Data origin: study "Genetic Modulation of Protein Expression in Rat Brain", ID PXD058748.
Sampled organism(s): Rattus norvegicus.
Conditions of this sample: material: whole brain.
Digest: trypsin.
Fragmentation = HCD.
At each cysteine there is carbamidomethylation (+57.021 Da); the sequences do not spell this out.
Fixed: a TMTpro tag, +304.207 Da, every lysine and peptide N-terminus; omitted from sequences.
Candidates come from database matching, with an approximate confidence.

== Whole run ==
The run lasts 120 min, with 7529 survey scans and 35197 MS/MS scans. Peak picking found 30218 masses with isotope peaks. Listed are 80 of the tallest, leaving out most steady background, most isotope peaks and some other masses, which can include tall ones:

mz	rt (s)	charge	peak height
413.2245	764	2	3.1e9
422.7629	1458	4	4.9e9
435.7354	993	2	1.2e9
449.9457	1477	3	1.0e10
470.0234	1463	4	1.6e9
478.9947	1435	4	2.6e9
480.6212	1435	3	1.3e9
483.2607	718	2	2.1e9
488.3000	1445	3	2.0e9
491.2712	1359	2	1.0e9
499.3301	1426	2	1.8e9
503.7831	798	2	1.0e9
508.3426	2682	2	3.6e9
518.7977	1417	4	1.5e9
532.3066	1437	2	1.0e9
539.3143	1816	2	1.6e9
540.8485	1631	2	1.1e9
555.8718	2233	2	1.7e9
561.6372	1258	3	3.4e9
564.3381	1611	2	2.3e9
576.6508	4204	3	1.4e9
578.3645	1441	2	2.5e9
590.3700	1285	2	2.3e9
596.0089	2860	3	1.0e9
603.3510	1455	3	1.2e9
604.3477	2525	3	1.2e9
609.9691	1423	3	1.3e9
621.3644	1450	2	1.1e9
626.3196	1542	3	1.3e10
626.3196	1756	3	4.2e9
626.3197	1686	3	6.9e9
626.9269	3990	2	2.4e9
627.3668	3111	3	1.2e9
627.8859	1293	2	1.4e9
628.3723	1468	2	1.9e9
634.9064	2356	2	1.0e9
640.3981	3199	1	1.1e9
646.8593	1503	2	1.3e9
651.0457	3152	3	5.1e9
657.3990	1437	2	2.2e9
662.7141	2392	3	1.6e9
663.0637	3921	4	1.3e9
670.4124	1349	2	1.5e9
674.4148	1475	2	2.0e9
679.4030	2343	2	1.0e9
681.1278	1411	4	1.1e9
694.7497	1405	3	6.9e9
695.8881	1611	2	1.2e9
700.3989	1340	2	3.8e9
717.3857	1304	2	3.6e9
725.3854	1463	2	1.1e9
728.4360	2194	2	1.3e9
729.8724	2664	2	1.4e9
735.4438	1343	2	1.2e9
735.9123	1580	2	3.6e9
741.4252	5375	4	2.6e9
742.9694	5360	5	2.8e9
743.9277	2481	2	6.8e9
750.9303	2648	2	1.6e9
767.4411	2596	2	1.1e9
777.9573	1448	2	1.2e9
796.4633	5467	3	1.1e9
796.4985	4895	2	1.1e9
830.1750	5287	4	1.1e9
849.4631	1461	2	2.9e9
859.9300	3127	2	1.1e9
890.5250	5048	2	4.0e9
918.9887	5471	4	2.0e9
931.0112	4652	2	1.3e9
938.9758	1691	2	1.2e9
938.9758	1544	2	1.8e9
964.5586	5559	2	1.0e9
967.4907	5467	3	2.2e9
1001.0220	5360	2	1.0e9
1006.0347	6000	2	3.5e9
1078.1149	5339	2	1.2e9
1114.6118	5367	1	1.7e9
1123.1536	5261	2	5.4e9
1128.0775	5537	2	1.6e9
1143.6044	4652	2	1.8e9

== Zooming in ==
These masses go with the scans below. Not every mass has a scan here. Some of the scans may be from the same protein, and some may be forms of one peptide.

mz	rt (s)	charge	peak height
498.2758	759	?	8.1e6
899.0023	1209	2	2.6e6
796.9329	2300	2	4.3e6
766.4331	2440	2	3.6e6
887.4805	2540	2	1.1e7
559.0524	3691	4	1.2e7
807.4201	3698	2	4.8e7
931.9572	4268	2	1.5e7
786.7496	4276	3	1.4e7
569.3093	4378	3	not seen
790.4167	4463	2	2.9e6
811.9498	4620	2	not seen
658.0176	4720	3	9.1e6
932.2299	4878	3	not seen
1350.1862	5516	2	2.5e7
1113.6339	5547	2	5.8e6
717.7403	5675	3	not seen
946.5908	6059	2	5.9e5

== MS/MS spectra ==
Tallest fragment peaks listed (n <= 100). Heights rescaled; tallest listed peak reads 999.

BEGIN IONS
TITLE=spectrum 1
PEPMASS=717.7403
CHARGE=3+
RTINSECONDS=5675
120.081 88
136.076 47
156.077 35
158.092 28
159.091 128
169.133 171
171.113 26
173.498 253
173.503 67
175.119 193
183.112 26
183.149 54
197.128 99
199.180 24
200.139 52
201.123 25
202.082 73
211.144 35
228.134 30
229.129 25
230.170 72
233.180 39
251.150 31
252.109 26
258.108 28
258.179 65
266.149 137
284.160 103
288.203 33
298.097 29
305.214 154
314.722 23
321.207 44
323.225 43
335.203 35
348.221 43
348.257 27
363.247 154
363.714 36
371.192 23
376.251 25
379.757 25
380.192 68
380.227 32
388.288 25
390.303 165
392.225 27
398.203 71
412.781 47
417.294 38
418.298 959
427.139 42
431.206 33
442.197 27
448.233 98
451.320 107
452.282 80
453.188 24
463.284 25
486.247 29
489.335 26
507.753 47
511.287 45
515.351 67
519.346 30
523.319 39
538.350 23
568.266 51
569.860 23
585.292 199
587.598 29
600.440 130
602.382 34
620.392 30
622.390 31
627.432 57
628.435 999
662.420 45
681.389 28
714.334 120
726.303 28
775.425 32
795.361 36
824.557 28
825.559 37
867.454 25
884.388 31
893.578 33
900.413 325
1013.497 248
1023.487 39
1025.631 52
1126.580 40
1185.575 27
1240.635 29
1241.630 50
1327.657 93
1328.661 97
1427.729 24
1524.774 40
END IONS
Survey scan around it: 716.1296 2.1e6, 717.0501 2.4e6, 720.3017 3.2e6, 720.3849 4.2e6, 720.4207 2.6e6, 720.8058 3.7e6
Annotation: y1+ +R (175.119), y2+ +I (288.203), y3+ +C (448.233), y4+ +H (585.292), y5+ +E (714.334), y6+ +W (900.413), y7+ +L (1013.497), y8+ +I (1126.580), y9+ +N (1240.635), y10+ +S (1327.657), y14++ (867.454), b1+ +I (418.298), b2+ +P (515.351), b3+ +L (628.435), b5+ +PV (824.557), b7+ +SN (1025.631), y1-NH3+ (158.092), y3-NH3+ (431.206), y4-NH3+ (568.266), y6-NH3++ (442.197), b6-H2O+ (893.578), a1+ (390.303), a3+ (600.440), PV-CO internal (169.133), PL-CO internal (183.149), PV internal (197.128), NI-CO internal (200.139), SN internal (202.082), PL internal (211.144), NI internal (228.134), PVS-H2O internal (266.149), PVS internal (284.160), HC internal (298.097), PVSN internal (398.203), EHC internal (427.139), WEH internal (453.188), PVSNI internal (511.287), imm(W) (159.091), tag ion (305.214), y10+ iso1 (1328.661)
Candidate: IPLPVSNILWEHCIR
Certainty: very strong, 99%
Lower-ranked matches: none
Source protein: Syndetin (Vps50, F1LSG8)

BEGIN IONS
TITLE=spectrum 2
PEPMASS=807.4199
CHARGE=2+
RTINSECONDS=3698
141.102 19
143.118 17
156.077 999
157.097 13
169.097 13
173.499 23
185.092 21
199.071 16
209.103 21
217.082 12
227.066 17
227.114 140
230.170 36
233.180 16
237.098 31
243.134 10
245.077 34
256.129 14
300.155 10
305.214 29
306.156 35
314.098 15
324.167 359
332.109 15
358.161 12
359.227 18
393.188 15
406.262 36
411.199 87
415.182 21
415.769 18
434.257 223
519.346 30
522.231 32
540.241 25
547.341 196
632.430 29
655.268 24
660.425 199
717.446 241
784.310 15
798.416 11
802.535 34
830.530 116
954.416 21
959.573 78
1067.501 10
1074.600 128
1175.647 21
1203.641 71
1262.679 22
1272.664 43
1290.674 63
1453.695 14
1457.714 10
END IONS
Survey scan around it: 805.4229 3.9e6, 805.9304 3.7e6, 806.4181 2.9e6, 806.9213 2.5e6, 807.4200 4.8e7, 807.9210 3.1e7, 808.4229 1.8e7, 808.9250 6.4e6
Annotation: y1+ +H (156.077), y2+ +A (227.114), y3+ +P (324.167), y4+ +S (411.199), y5+ +E (540.241), y6+ +D (655.268), y7+ +E (784.310), y9+ +GL (954.416), y10+ +L (1067.501), b1+ +E (434.257), b2+ +L (547.341), b3+ +L (660.425), b4+ +G (717.446), b5+ +L (830.530), b6+ +E (959.573), b7+ +D (1074.600), b8+ +E (1203.641), b9+ +S (1290.674), y2-H2O+ (209.103), y3-H2O+ (306.156), y4-H2O+ (393.188), y5-H2O+ (522.231), b9-H2O+ (1272.664), a1+ (406.262), a2+ (519.346), a3+ (632.430), a5+ (802.535), a8+ (1175.647), a9+ (1262.679), precursor-H2O++ (798.416), PA-CO internal (141.102), SP-CO internal (157.097), PA internal (169.097), SP internal (185.092), ES-H2O internal (199.071), ES internal (217.082), ED-H2O internal (227.066), LE internal (243.134), ED internal (245.077), SPA internal (256.129), GLE internal (300.155), DES-H2O internal (314.098), DES internal (332.109), LED internal (358.161), GLED internal (415.182), tag ion (305.214)
Candidate: ELLGLEDESPAH
Certainty: very strong, 99%
Lower-ranked matches: none
Source protein: PiggyBac transposable element derived 5 (Pgbd5, D3ZSZ4)

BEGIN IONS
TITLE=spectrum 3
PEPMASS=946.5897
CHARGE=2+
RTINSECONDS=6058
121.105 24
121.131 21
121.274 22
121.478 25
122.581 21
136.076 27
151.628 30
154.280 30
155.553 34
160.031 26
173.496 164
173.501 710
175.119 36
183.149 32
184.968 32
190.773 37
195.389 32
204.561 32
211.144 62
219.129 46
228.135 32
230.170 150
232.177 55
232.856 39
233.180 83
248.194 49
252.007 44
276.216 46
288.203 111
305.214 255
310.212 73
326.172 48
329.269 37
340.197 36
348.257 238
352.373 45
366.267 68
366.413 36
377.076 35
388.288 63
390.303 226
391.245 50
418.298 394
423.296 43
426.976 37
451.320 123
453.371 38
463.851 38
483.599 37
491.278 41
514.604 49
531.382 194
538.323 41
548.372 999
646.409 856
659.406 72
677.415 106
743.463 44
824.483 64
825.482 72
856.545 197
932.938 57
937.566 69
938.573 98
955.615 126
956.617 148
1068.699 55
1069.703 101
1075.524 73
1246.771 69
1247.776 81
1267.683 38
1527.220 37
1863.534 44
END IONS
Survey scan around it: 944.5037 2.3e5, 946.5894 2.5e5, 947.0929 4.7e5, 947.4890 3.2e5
Annotation: y1+ +K (451.320), y2+ +P (548.372), y3+ +E (677.415), y4+ +F (824.483), y5+ +L (937.566), y8+ +PLV (1246.771), b1+ +L (418.298), b2+ +L (531.382), b3+ +D (646.409), b4+ +P (743.463), b5+ +L (856.545), b6+ +V (955.615), b7+ +L (1068.699), y3-H2O+ (659.406), a1+ (390.303), PL-CO internal (183.149), PL internal (211.144), PLV internal (310.212), LDP internal (326.172), PLVL internal (423.296), tag ion (305.214), b6+ iso1 (956.617), y8+ iso1 (1247.776)
Candidate: LLDPLVLFEPK
Certainty: very strong, 99%
Lower-ranked matches: none
Source protein: Hermansky-Pudlak syndrome 5 protein homolog (Hps5, F1LS35)

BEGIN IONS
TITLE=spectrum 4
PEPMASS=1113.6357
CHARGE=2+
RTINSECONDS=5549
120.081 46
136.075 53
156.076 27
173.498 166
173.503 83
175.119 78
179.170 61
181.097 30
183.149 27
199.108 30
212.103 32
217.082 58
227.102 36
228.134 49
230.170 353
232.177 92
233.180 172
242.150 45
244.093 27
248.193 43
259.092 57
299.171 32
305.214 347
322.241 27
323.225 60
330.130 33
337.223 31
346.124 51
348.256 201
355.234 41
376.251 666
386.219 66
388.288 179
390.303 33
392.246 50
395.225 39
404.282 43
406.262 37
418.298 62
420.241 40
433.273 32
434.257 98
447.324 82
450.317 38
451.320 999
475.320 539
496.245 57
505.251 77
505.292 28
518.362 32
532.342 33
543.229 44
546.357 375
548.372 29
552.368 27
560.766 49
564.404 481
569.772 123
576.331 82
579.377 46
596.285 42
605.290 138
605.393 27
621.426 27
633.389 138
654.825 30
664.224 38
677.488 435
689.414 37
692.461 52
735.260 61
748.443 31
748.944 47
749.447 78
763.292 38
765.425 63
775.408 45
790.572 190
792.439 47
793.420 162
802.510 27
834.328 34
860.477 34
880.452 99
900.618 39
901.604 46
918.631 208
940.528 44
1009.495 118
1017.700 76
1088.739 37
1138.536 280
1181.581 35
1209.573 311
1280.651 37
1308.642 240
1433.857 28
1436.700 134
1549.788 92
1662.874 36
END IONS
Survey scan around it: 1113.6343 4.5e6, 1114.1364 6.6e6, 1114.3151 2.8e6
Annotation: y1+ +K (451.320), y2+ +L (564.404), y3+ +L (677.488), y4+ +I (790.572), y5+ +Q (918.631), y6+ +V (1017.700), y7+ +A (1088.739), y10+ +SEE (1433.857), b1+ +A (376.251), b2+ +V (475.320), b3+ +A (546.357), b4+ +S (633.389), b5+ +C (793.420), b6+ +S (880.452), b7+ +E (1009.495), b8+ +E (1138.536), b9+ +A (1209.573), b10+ +V (1308.642), b11+ +Q (1436.700), b12+ +I (1549.788), b13+ +L (1662.874), y5-NH3+ (901.604), b5-H2O+ (775.408), a1+ (348.256), a2+ (447.324), a3+ (518.362), a4+ (605.393), a5+ (765.425), a9+ (1181.581), a10+ (1280.651), SE internal (217.082), VQ internal (228.134), QI internal (242.150), EE internal (259.092), AVQ internal (299.171), EEA internal (330.130), SEE internal (346.124), QIL internal (355.234), tag ion (305.214)
Candidate: AVASCSEEAVQILLK
Certainty: very strong, 99%
Lower-ranked matches: none
Source protein: Ankyrin repeat domain 28 (Ankrd28, A0A8I6APS9)

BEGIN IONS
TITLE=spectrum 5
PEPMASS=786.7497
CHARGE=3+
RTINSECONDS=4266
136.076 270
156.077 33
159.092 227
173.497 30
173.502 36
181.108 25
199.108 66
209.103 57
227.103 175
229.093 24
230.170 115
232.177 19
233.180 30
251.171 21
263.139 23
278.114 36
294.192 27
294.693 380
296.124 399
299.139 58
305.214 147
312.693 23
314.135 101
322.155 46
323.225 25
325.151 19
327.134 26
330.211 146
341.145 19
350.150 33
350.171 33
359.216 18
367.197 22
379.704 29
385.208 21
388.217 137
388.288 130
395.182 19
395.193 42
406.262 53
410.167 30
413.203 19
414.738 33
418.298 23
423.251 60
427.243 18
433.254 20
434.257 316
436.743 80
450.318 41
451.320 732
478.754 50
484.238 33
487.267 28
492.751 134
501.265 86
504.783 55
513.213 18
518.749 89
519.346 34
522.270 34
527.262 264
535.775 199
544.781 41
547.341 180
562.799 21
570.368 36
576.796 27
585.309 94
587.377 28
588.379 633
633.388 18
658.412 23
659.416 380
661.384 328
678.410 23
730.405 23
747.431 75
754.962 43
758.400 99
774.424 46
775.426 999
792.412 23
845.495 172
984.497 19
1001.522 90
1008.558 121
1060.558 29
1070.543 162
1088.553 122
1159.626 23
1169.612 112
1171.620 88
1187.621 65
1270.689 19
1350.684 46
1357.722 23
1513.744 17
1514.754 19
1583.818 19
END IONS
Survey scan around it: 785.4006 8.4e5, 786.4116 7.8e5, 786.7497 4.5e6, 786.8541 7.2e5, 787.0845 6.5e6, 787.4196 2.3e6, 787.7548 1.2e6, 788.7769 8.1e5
Annotation: y1+ +K (451.320), y2+ +H (588.379), y2++ (294.693), y3+ +A (659.416), y3++ (330.211), y4+ +W (845.495), y4++ (423.251), y5+ +Y (1008.558), y5++ (504.783), y6+ +Y (1171.620), y7+ +V (1270.689), y8+ +S (1357.722), y10+ +PE (1583.818), y10++ (792.412), b1+ +E (434.257), b2+ +I (547.341), b3+ +N (661.384), b4+ +N (775.426), b6+ +PE (1001.522), b7+ +S (1088.553), b8+ +V (1187.621), b9+ +Y (1350.684), b10+ +Y (1513.744), y2-H2O+ (570.368), y4-NH3++ (414.738), b4-NH3+ (758.400), b6-NH3+ (984.497), b7-H2O+ (1070.543), b8-H2O+ (1169.612), a1+ (406.262), a2+ (519.346), a3+ (633.388), a4+ (747.431), a7+ (1060.558), a8+ (1159.626), AH-CO internal (181.108), PE-CO internal (199.108), AH internal (209.103), PE internal (227.103), NN internal (229.093), VY internal (263.139), PES-H2O internal (296.124), YY-CO internal (299.139), PES internal (314.135), YW-CO internal (322.155), YY internal (327.134), NPE internal (341.145), YW internal (350.150), SVY internal (350.171), WAH internal (395.182), PESV internal (413.203), YYW internal (513.213), imm(Y) (136.076), imm(W) (159.092), tag ion (305.214), b10+ iso1 (1514.754)
Candidate: EINNPESVYYWAHK
Certainty: very strong, 99%
Lower-ranked matches: none
Source protein: Deoxyhypusine synthase (Dhps, Q6AY53)

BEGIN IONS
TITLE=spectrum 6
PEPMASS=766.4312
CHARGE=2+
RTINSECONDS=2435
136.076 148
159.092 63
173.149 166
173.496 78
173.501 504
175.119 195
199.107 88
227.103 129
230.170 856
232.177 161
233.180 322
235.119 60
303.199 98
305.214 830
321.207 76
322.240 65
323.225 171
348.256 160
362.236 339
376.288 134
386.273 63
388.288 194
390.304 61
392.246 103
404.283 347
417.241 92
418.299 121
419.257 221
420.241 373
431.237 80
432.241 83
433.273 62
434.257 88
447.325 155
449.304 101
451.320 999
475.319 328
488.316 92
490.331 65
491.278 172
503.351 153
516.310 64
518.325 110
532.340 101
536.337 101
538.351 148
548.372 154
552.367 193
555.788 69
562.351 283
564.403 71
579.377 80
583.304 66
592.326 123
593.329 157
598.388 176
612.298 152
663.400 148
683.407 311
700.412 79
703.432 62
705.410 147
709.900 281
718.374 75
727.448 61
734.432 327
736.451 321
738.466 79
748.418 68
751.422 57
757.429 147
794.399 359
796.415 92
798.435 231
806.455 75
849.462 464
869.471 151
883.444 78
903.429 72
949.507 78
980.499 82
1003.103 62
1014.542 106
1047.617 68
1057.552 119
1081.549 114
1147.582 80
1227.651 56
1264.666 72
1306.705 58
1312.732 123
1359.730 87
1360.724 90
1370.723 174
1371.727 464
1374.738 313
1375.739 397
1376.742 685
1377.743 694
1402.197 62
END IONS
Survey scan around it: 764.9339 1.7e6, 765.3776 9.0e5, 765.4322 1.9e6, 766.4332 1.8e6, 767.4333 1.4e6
Annotation: y1+ +K (451.320), y2+ +T (552.367), y3+ +M (683.407), y4+ +D (798.435), y5+ +A (869.471), y7+ +ST (1057.552), b1+ +G (362.236), b2+ +L (475.319), b3+ +S (562.351), b4+ +T (663.400), b5+ +A (734.432), b6+ +D (849.462), b7+ +M (980.499), b8+ +T (1081.549), a2+ (447.325), precursor-H2O++ (757.429), tag ion (305.214)
Candidate: GLSTADMTK
Certainty: strong, 90%
Lower-ranked matches: none
Source protein: Cytosol aminopeptidase (Lap3, Q68FS4)

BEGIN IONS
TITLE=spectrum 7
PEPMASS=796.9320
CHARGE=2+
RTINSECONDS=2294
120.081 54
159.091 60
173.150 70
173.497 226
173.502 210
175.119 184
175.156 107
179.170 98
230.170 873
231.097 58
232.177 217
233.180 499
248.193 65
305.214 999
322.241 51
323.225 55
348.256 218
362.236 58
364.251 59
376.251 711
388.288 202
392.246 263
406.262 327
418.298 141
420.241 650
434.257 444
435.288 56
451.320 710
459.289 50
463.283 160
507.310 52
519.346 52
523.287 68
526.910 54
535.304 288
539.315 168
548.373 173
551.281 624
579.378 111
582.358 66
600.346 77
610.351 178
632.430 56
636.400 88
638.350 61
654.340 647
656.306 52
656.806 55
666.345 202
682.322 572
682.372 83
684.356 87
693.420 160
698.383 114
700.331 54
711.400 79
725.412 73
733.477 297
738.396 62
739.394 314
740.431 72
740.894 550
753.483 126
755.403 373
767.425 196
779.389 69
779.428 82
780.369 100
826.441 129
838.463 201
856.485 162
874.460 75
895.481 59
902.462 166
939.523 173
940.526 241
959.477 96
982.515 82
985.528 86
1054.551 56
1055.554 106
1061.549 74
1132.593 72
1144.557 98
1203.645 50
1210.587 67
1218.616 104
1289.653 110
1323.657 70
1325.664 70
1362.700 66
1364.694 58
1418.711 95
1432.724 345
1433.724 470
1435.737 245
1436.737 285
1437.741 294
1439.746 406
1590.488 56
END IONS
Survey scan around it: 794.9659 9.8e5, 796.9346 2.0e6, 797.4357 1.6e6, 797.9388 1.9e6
Annotation: y1+ +K (451.320), y3+ +SC (698.383), y4+ +G (755.403), y5+ +A (826.441), y6+ +L (939.523), y7+ +D (1054.551), b1+ +A (376.251), b2+ +Y (539.315), b3+ +D (654.340), b4+ +L (767.425), b5+ +A (838.463), b6+ +G (895.481), b7+ +S (982.515), a1+ (348.256), tag ion (305.214)
Candidate: AYDLAGSCK
Certainty: very strong, 99%
Lower-ranked matches: none
Source protein: DNA topoisomerase 2 (Top2b, A0A8I5Y7L4)

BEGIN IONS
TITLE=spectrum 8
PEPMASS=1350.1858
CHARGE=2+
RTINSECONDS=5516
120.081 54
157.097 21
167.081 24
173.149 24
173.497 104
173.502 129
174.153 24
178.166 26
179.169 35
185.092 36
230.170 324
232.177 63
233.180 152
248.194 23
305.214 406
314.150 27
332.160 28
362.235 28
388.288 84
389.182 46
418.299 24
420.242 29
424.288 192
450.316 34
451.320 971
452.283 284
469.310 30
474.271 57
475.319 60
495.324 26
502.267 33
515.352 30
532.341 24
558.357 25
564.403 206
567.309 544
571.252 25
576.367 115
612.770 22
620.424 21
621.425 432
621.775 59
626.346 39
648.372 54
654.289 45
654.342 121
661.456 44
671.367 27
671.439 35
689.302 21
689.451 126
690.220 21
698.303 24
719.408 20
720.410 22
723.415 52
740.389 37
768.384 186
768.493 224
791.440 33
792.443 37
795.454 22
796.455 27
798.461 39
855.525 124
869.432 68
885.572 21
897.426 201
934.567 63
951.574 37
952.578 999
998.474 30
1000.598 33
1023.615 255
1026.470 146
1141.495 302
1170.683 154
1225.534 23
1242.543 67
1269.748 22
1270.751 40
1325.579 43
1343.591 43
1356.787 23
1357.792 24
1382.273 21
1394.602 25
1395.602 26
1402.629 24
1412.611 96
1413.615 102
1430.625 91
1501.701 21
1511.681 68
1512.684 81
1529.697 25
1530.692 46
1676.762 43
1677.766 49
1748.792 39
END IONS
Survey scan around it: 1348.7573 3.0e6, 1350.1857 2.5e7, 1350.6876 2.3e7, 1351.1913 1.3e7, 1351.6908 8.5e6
Annotation: y1+ +K (451.320), y2+ +L (564.403), y3+ +G (621.425), y4+ +F (768.493), y5+ +S (855.525), y6+ +P (952.578), y7+ +A (1023.615), y8+ +F (1170.683), y9+ +V (1269.748), y10+ +S (1356.787), b1+ +F (452.283), b2+ +D (567.309), b3+ +S (654.342), b4+ +N (768.384), b5+ +E (897.426), b6+ +E (1026.470), b7+ +D (1141.495), b8+ +T (1242.543), b9+ +T (1343.591), b10+ +S (1430.625), b11+ +V (1529.697), b12+ +F (1676.762), y6-H2O+ (934.567), y11-H2O++ (720.410), b9-H2O+ (1325.579), b10-H2O+ (1412.611), b11-H2O+ (1511.681), a1+ (424.288), a3+ (626.346), a4+ (740.389), a5+ (869.432), a6+ (998.474), a10+ (1402.629), a11+ (1501.701), PS-CO internal (157.097), PS-H2O internal (167.081), PS internal (185.092), PSF-H2O internal (314.150), PSF internal (332.160), PSFG internal (389.182), PSFGL internal (502.267), imm(F) (120.081), tag ion (305.214), y10+ iso1 (1357.792), b10-H2O+ iso1 (1413.615), b11-H2O+ iso1 (1512.684), b11+ iso1 (1530.692), b12+ iso1 (1677.766)
Candidate: FDSNEEDTTSVFAPSFGLK
Certainty: very strong, 99%
Lower-ranked matches: none
Source protein: DNA topoisomerase 2 (Top2b, A0A8I5Y7L4)

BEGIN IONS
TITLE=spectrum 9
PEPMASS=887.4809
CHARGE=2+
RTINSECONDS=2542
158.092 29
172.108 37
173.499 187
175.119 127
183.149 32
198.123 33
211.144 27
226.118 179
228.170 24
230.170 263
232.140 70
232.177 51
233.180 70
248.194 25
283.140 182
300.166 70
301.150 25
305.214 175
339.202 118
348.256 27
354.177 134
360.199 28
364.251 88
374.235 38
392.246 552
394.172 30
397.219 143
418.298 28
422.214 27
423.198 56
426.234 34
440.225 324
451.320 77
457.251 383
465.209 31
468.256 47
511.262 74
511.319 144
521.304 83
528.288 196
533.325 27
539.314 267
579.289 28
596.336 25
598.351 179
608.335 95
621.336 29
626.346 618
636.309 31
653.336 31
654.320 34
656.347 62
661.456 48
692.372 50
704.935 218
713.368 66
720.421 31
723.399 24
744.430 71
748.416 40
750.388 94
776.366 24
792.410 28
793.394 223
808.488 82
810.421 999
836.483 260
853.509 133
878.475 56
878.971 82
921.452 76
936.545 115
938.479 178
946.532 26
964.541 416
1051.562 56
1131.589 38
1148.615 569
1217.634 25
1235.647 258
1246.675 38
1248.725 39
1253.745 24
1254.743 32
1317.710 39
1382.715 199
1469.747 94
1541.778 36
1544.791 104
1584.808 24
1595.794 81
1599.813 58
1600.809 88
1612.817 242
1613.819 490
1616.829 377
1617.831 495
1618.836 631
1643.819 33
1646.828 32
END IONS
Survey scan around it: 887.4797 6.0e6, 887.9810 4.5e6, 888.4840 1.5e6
Annotation: y1+ +R (175.119), y2+ +G (232.140), y3+ +Q (360.199), y4+ +P (457.251), y5+ +A (528.288), y6+ +Q (656.347), y7+ +G (713.368), y8+ +P (810.421), y9+ +Q (938.479), y10+ +L (1051.562), y11+ +P (1148.615), y12+ +S (1235.647), y13+ +F (1382.715), b1+ +S (392.246), b2+ +F (539.314), b3+ +S (626.346), b4+ +P (723.399), b5+ +L (836.483), b6+ +Q (964.541), b9+ +PGQ (1246.675), b10+ +A (1317.710), y1-NH3+ (158.092), y4-NH3+ (440.225), y5-NH3+ (511.262), y8-NH3+ (793.394), y9-NH3+ (921.452), y11-NH3+ (1131.589), y12-H2O+ (1217.634), b2-H2O+ (521.304), b3-H2O+ (608.335), b6-H2O+ (946.532), a1+ (364.251), a2+ (511.319), a3+ (598.351), a5+ (808.488), a6+ (936.545), precursor-H2O++ (878.475), precursor-NH3++ (878.971), PL-CO internal (183.149), QP-CO internal (198.123), PL internal (211.144), QP internal (226.118), QPG internal (283.140), PLQ internal (339.202), PGQA internal (354.177), SPLQ internal (426.234), PGQAPQ internal (579.289), PLQPGQ internal (621.336), tag ion (305.214)
Candidate: SFSPLQPGQAPQGR
Certainty: very strong, 99%
Lower-ranked matches: none
Source protein: Autophagy-related protein 9A (Atg9a, Q5FWU3)

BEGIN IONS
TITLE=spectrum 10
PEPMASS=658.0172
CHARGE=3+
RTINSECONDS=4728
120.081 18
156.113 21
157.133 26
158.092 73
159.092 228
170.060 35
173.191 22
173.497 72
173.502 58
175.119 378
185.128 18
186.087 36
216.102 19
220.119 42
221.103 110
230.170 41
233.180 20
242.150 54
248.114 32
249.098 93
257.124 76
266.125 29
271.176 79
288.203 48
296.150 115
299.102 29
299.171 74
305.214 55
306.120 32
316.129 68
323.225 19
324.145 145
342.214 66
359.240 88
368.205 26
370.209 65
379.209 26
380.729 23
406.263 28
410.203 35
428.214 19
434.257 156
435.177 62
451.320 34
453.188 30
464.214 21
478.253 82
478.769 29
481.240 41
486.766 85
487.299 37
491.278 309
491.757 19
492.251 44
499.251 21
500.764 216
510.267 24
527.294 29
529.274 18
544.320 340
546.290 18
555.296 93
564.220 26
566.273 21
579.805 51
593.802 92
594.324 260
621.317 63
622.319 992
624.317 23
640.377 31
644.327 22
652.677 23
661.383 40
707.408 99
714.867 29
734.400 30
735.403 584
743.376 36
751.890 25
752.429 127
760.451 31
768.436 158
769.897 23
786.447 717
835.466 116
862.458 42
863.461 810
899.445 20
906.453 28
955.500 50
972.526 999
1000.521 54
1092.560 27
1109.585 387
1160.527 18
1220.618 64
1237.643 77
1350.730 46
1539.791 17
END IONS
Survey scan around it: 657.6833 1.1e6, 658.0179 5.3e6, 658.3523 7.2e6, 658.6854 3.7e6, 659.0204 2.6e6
Annotation: y1+ +R (175.119), y2+ +L (288.203), y3+ +A (359.240), y4+ +Q (487.299), y5+ +G (544.320), y7+ +EL (786.447), y8+ +W (972.526), y8++ (486.766), y9+ +H (1109.585), y9++ (555.296), y10+ +Q (1237.643), y11+ +L (1350.730), y13++ +GM (769.897), b1+ +E (434.257), b2+ +G (491.278), b3+ +M (622.319), b4+ +L (735.403), b5+ +Q (863.461), b6+ +H (1000.521), b6++ (500.764), b7++ +W (593.802), b9++ +EL (714.867), b10++ +G (743.376), y1-NH3+ (158.092), y2-NH3+ (271.176), y3-NH3+ (342.214), y5-NH3+ (527.294), y6-NH3+ (640.377), y7-H2O+ (768.436), y8-NH3+ (955.500), y8-NH3++ (478.253), y9-NH3+ (1092.560), y9-H2O++ (546.290), y10-NH3+ (1220.618), b6-H2O++ (491.757), b6-NH3++ (492.251), a1+ (406.263), a3+ (594.324), a4+ (707.408), a5+ (835.466), AL-CO internal (157.133), AL internal (185.128), GQ internal (186.087), LQ internal (242.150), GQA internal (257.124), QH internal (266.125), HW-CO internal (296.150), LGQ internal (299.171), WE internal (316.129), HW internal (324.145), LGQA internal (370.209), LQH internal (379.209), ELGQ internal (428.214), HWE-H2O internal (435.177), HWE internal (453.188), HWEL internal (566.273), imm(W) (159.092), tag ion (305.214)
Candidate: EGMLQHWELGQALR
Certainty: very strong, 99%
Lower-ranked matches: none
Source protein: Lysosomal acid phosphatase (Acp2, P20611)

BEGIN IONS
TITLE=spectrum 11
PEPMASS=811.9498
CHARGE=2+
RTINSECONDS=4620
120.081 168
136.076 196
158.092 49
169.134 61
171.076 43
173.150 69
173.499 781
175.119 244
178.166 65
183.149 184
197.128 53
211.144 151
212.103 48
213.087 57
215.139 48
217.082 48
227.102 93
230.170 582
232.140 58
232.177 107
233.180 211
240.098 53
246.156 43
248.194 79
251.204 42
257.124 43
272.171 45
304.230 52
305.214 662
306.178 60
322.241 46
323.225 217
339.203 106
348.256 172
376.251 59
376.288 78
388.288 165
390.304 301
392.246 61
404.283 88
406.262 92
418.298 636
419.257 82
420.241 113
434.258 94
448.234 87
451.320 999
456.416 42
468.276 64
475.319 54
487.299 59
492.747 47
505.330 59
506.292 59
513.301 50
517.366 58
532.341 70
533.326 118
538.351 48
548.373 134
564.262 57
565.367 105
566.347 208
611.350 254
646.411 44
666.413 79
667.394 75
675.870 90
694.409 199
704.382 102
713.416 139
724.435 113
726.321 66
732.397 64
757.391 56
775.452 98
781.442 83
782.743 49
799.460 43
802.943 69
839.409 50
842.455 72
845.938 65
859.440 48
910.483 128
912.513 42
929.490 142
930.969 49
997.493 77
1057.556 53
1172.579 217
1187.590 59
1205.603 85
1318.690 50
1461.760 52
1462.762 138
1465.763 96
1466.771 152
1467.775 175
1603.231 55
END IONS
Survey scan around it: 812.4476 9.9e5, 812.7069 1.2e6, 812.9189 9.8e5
Annotation: y1+ +K (451.320), y2+ +D (566.347), y3+ +F (713.416), y4+ +E (842.455), y5+ +S (929.490), y7+ +FE (1205.603), b1+ +L (418.298), b2+ +F (565.367), b3+ +E (694.409), b4+ +S (781.442), b5+ +E (910.483), b6+ +F (1057.556), b7+ +D (1172.579), y7-H2O+ (1187.590), a1+ (390.304), a3+ (666.413), precursor-H2O++ (802.943), imm(F) (120.081), tag ion (305.214)
Candidate: LFESEFDK
Certainty: very strong, 99%
Lower-ranked matches: none
Source protein: DmX-like protein 1 (Dmxl1, A0A8I5ZU67)

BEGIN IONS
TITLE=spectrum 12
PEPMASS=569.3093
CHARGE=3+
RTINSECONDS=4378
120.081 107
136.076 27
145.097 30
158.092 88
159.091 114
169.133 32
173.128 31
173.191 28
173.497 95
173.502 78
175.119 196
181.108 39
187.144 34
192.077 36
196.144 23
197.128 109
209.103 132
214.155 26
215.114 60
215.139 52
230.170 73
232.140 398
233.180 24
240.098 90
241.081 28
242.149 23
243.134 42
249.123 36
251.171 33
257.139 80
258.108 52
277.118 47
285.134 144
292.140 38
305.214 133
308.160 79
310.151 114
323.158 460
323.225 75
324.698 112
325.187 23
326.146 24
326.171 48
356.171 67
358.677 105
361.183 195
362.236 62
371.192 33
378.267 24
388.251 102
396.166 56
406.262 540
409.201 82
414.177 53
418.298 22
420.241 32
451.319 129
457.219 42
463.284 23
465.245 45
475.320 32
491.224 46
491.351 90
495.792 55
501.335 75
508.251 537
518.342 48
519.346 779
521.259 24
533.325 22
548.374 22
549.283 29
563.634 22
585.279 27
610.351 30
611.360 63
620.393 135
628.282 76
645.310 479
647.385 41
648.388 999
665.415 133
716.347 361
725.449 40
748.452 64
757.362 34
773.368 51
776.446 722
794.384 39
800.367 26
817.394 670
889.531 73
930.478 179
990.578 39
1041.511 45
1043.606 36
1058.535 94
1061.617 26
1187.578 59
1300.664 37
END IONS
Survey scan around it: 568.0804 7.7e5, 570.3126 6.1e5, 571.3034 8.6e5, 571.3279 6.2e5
Annotation: y1+ +R (175.119), y2+ +G (232.140), y3+ +E (361.183), y4+ +F (508.251), y5+ +H (645.310), y5++ (323.158), y6+ +A (716.347), y6++ (358.677), y7+ +T (817.394), y7++ (409.201), y8+ +I (930.478), y9+ +Q (1058.535), y10+ +E (1187.578), y11+ +L (1300.664), b1+ +T (406.262), b2+ +L (519.346), b3+ +E (648.388), b4+ +Q (776.446), b5+ +I (889.531), b6+ +T (990.578), b7+ +A (1061.617), y1-NH3+ (158.092), y2-NH3+ (215.114), y4-NH3+ (491.224), y5-NH3+ (628.282), y7-NH3+ (800.367), y9-NH3+ (1041.511), y9-NH3++ (521.259), b2-H2O+ (501.335), b7-H2O+ (1043.606), a1+ (378.267), a2+ (491.351), a3+ (620.393), a4+ (748.452), precursor-NH3+++ (563.634), AH-CO internal (181.108), IT-CO internal (187.144), IT-H2O internal (197.128), AH internal (209.103), QI-CO internal (214.155), IT internal (215.139), EQ-H2O internal (240.098), QI internal (242.149), LE internal (243.134), FE-CO internal (249.123), HF-CO internal (257.139), EQ internal (258.108), FE internal (277.118), HF internal (285.134), TAH-H2O internal (292.140), TAH internal (310.151), AHF internal (356.171), LEQ internal (371.192), HFE-H2O internal (396.166), HFE internal (414.177), TAHF internal (457.219), imm(F) (120.081), tag ion (305.214)
Candidate: TLEQITAHFEGR
Certainty: very strong, 99%
Lower-ranked matches: none
Source protein: Solute carrier family 2, facilitated glucose transporter member 8 (Slc2a8, Q9JJZ1)

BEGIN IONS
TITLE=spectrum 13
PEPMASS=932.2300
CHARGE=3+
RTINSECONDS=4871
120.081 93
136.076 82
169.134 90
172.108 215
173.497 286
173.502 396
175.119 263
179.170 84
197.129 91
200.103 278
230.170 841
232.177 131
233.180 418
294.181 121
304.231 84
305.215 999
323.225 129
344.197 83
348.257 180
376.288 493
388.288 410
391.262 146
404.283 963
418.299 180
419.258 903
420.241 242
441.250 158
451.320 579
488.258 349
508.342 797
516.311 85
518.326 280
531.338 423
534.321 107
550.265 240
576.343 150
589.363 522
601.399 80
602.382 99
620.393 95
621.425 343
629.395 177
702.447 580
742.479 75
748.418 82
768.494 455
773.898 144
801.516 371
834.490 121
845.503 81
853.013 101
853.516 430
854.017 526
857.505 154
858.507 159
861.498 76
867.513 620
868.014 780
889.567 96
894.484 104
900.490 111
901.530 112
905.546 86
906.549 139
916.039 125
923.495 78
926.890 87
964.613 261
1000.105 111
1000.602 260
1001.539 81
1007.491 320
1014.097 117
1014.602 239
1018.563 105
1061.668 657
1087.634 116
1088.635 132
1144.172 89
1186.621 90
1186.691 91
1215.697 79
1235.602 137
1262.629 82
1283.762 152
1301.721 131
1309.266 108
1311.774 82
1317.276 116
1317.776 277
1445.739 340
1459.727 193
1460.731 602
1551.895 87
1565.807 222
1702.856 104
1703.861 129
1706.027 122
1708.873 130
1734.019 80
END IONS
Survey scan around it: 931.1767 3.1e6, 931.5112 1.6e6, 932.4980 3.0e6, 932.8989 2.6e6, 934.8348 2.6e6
Annotation: y1+ +K (451.320), y2+ +G (508.342), y3+ +L (621.425), y4+ +F (768.494), y6+ +PV (964.613), y7+ +P (1061.668), y7++ (531.338), b1+ +D (420.241), b2+ +R (576.343), b6+ (1018.563), b9+ +PVS (1301.721), b10+ +K (1734.019), b10++ (867.513), b11++ +P (916.039), b13++ +PV (1014.097), b14++ +F (1087.634), b15++ +L (1144.172), b5-NH3+ (900.490), b6-NH3+ (1001.539), b10-H2O++ (858.507), a10+ (1706.027), PPV internal (294.181), PVF internal (344.197), PPVF internal (441.250), imm(F) (120.081), tag ion (305.215), b10++ iso1 (868.014), b13++ iso1 (1014.602)
Candidate: DRPFPTPVSKPPVFLGK
Certainty: very strong, 99%
Lower-ranked matches: none
Source protein: Dihydrolipoamide acetyltransferase component of pyruvate dehydrogenase complex (Dbt, F7EMY8)

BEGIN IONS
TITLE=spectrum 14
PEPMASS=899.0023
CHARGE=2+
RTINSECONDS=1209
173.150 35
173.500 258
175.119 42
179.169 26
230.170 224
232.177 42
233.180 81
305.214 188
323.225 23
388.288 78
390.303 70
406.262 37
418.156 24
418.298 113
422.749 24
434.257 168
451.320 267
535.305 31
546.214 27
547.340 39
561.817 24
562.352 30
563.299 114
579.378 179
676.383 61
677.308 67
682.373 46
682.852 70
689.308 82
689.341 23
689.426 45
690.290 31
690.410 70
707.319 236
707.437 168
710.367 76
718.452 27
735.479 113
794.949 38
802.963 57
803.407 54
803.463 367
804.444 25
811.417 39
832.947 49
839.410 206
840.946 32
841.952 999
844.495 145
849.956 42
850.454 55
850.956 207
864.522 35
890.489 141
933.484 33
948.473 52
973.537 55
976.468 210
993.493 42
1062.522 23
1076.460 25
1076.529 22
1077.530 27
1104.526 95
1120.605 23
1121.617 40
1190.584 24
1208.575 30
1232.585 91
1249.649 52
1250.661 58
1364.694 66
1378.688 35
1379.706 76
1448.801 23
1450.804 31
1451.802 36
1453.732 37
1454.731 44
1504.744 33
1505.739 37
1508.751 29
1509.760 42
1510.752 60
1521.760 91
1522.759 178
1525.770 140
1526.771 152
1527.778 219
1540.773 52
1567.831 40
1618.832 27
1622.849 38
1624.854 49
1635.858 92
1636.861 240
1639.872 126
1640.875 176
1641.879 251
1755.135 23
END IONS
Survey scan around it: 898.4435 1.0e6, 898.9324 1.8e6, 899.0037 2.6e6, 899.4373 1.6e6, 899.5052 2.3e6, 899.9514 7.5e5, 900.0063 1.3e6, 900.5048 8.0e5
Annotation: y1+ +K (451.320), y3+ +QR (735.479), y4+ +E (864.522), y6+ +QE (1121.617), y7+ +E (1250.661), y8+ +E (1379.706), b1+ +I (418.298), b2+ +E (547.340), b3+ +E (676.383), b4+ +Q (804.444), b5+ +E (933.484), b6+ +E (1062.522), b7+ +Q (1190.584), y3-NH3+ (718.452), a1+ (390.303), precursor-NH3++ (890.489), tag ion (305.214)
Candidate: IEEQEEQRK
Certainty: strong, 90%
Lower-ranked matches: none
Source protein: Eukaryotic translation initiation factor 4 gamma, 3 (Eif4g3, A0A8I6A378)

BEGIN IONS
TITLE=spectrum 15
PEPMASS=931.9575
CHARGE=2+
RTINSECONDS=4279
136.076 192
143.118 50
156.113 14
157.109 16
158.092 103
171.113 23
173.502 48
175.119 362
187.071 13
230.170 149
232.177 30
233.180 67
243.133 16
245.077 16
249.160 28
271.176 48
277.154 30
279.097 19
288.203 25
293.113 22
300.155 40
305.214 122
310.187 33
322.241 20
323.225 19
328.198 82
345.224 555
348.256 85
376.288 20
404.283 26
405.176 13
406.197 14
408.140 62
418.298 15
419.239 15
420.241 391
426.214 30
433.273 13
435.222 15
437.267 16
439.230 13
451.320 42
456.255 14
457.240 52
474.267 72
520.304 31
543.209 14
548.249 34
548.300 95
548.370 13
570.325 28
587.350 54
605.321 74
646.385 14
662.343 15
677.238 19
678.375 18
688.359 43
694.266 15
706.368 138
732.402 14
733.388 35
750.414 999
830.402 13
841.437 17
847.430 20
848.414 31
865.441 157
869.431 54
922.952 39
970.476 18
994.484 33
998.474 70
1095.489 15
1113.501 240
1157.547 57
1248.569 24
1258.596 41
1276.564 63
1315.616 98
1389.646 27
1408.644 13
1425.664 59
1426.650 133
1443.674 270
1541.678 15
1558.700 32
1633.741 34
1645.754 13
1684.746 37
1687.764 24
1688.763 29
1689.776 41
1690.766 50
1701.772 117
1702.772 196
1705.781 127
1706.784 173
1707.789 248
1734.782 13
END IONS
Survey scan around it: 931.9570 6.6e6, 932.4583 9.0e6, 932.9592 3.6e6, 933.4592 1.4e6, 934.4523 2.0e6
Annotation: y1+ +R (175.119), y2+ +L (288.203), y3+ +G (345.224), y4+ +E (474.267), y5+ +L (587.350), y6+ +Y (750.414), y7+ +D (865.441), y8+ +E (994.484), y9+ +Y (1157.547), y10+ +T (1258.596), y11+ +G (1315.616), y12+ +Q (1443.674), b1+ +D (420.241), b2+ +Q (548.300), b3+ +G (605.321), b4+ +T (706.368), b5+ +Y (869.431), b6+ +E (998.474), b7+ +D (1113.501), b8+ +Y (1276.564), b9+ +L (1389.646), y1-H2O+ (157.109), y1-NH3+ (158.092), y2-NH3+ (271.176), y3-NH3+ (328.198), y4-H2O+ (456.255), y4-NH3+ (457.240), y5-NH3+ (570.325), y6-H2O+ (732.402), y6-NH3+ (733.388), y7-H2O+ (847.430), y7-NH3+ (848.414), y12-H2O+ (1425.664), y12-NH3+ (1426.650), b4-H2O+ (688.359), b7-H2O+ (1095.489), a2+ (520.304), a4+ (678.375), a5+ (841.437), a6+ (970.476), a8+ (1248.569), precursor-H2O++ (922.952), GL-CO internal (143.118), GL internal (171.113), EG internal (187.071), LE internal (243.133), ED internal (245.077), YL-CO internal (249.160), YL internal (277.154), DY internal (279.097), YE internal (293.113), LEG internal (300.155), YLE internal (406.197), YED internal (408.140), imm(Y) (136.076), tag ion (305.214)
Candidate: DQGTYEDYLEGLR
Certainty: very strong, 99%
Lower-ranked matches: none
Source protein: a variant or close relative of Myosin light polypeptide 6 (Myl6, Q64119)

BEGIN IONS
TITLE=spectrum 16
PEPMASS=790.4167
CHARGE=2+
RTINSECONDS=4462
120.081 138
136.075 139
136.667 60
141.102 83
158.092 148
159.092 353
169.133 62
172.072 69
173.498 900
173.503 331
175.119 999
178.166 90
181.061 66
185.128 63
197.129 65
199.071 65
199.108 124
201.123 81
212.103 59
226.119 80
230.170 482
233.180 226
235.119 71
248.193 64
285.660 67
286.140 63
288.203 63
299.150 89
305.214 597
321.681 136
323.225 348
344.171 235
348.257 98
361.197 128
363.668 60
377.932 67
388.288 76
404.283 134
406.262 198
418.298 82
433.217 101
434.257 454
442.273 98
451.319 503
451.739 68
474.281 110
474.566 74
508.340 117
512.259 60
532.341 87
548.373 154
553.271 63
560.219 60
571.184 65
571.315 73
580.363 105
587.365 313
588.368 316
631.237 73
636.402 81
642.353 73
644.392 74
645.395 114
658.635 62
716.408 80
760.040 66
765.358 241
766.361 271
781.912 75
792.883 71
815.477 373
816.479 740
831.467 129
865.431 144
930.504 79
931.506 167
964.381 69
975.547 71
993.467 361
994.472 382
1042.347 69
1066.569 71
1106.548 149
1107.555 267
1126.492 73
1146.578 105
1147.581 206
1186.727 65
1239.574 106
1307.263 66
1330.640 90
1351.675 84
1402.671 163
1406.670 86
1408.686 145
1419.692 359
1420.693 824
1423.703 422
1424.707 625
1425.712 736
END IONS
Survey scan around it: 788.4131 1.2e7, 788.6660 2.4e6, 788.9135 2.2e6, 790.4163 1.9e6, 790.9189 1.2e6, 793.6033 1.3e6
Annotation: y1+ +R (175.119), y2+ +W (361.197), y3+ +L (474.281), y4+ +L (587.365), y5+ +E (716.408), y6+ +V (815.477), y7+ +D (930.504), y9+ +SE (1146.578), b1+ +E (434.257), b4+ +SED (765.358), b6+ +VE (993.467), b7+ +L (1106.548), y1-NH3+ (158.092), y2-NH3+ (344.171), a1+ (406.262), imm(W) (159.092), tag ion (305.214), b6+ iso1 (994.472)
Candidate: ESEDVELLWR
Certainty: very strong, 99%
Lower-ranked matches: none
Source protein: Regulator of microtubule dynamics protein 1 (Rmdn1, Q4G069)

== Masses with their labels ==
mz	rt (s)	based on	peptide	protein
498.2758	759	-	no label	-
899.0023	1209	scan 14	IEEQEEQRK	Eif4g3
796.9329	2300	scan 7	AYDLAGSCK	Top2b
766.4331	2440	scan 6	GLSTADMTK	Lap3
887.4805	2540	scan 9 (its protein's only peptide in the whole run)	SFSPLQPGQAPQGR	Atg9a (rests on one peptide)
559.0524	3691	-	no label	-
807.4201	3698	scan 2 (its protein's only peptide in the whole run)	ELLGLEDESPAH	Pgbd5 (rests on one peptide)
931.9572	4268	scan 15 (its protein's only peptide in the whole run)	DQGTYEDYLEGLR	a variant or close relative of Myl6 (rests on one peptide)
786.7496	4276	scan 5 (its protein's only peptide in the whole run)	EINNPESVYYWAHK	Dhps (rests on one peptide)
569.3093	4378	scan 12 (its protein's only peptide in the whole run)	TLEQITAHFEGR	Slc2a8 (rests on one peptide)
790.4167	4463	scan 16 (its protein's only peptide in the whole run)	ESEDVELLWR	Rmdn1 (rests on one peptide)
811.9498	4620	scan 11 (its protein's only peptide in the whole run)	LFESEFDK	Dmxl1 (rests on one peptide)
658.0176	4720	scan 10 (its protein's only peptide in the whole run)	EGMLQHWELGQALR	Acp2 (rests on one peptide)
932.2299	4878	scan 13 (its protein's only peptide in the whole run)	DRPFPTPVSKPPVFLGK	Dbt (rests on one peptide)
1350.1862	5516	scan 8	FDSNEEDTTSVFAPSFGLK	Top2b
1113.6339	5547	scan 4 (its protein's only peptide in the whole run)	AVASCSEEAVQILLK	Ankrd28 (rests on one peptide)
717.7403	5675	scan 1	IPLPVSNILWEHCIR	Vps50
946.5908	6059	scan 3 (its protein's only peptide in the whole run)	LLDPLVLFEPK	Hps5 (rests on one peptide)

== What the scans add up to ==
- Scans 7 and 8: 2 peptides of DNA topoisomerase 2 (Top2b, A0A8I5Y7L4). These scans cover residues 252-260 and 1451-1469 of its 1614 residues.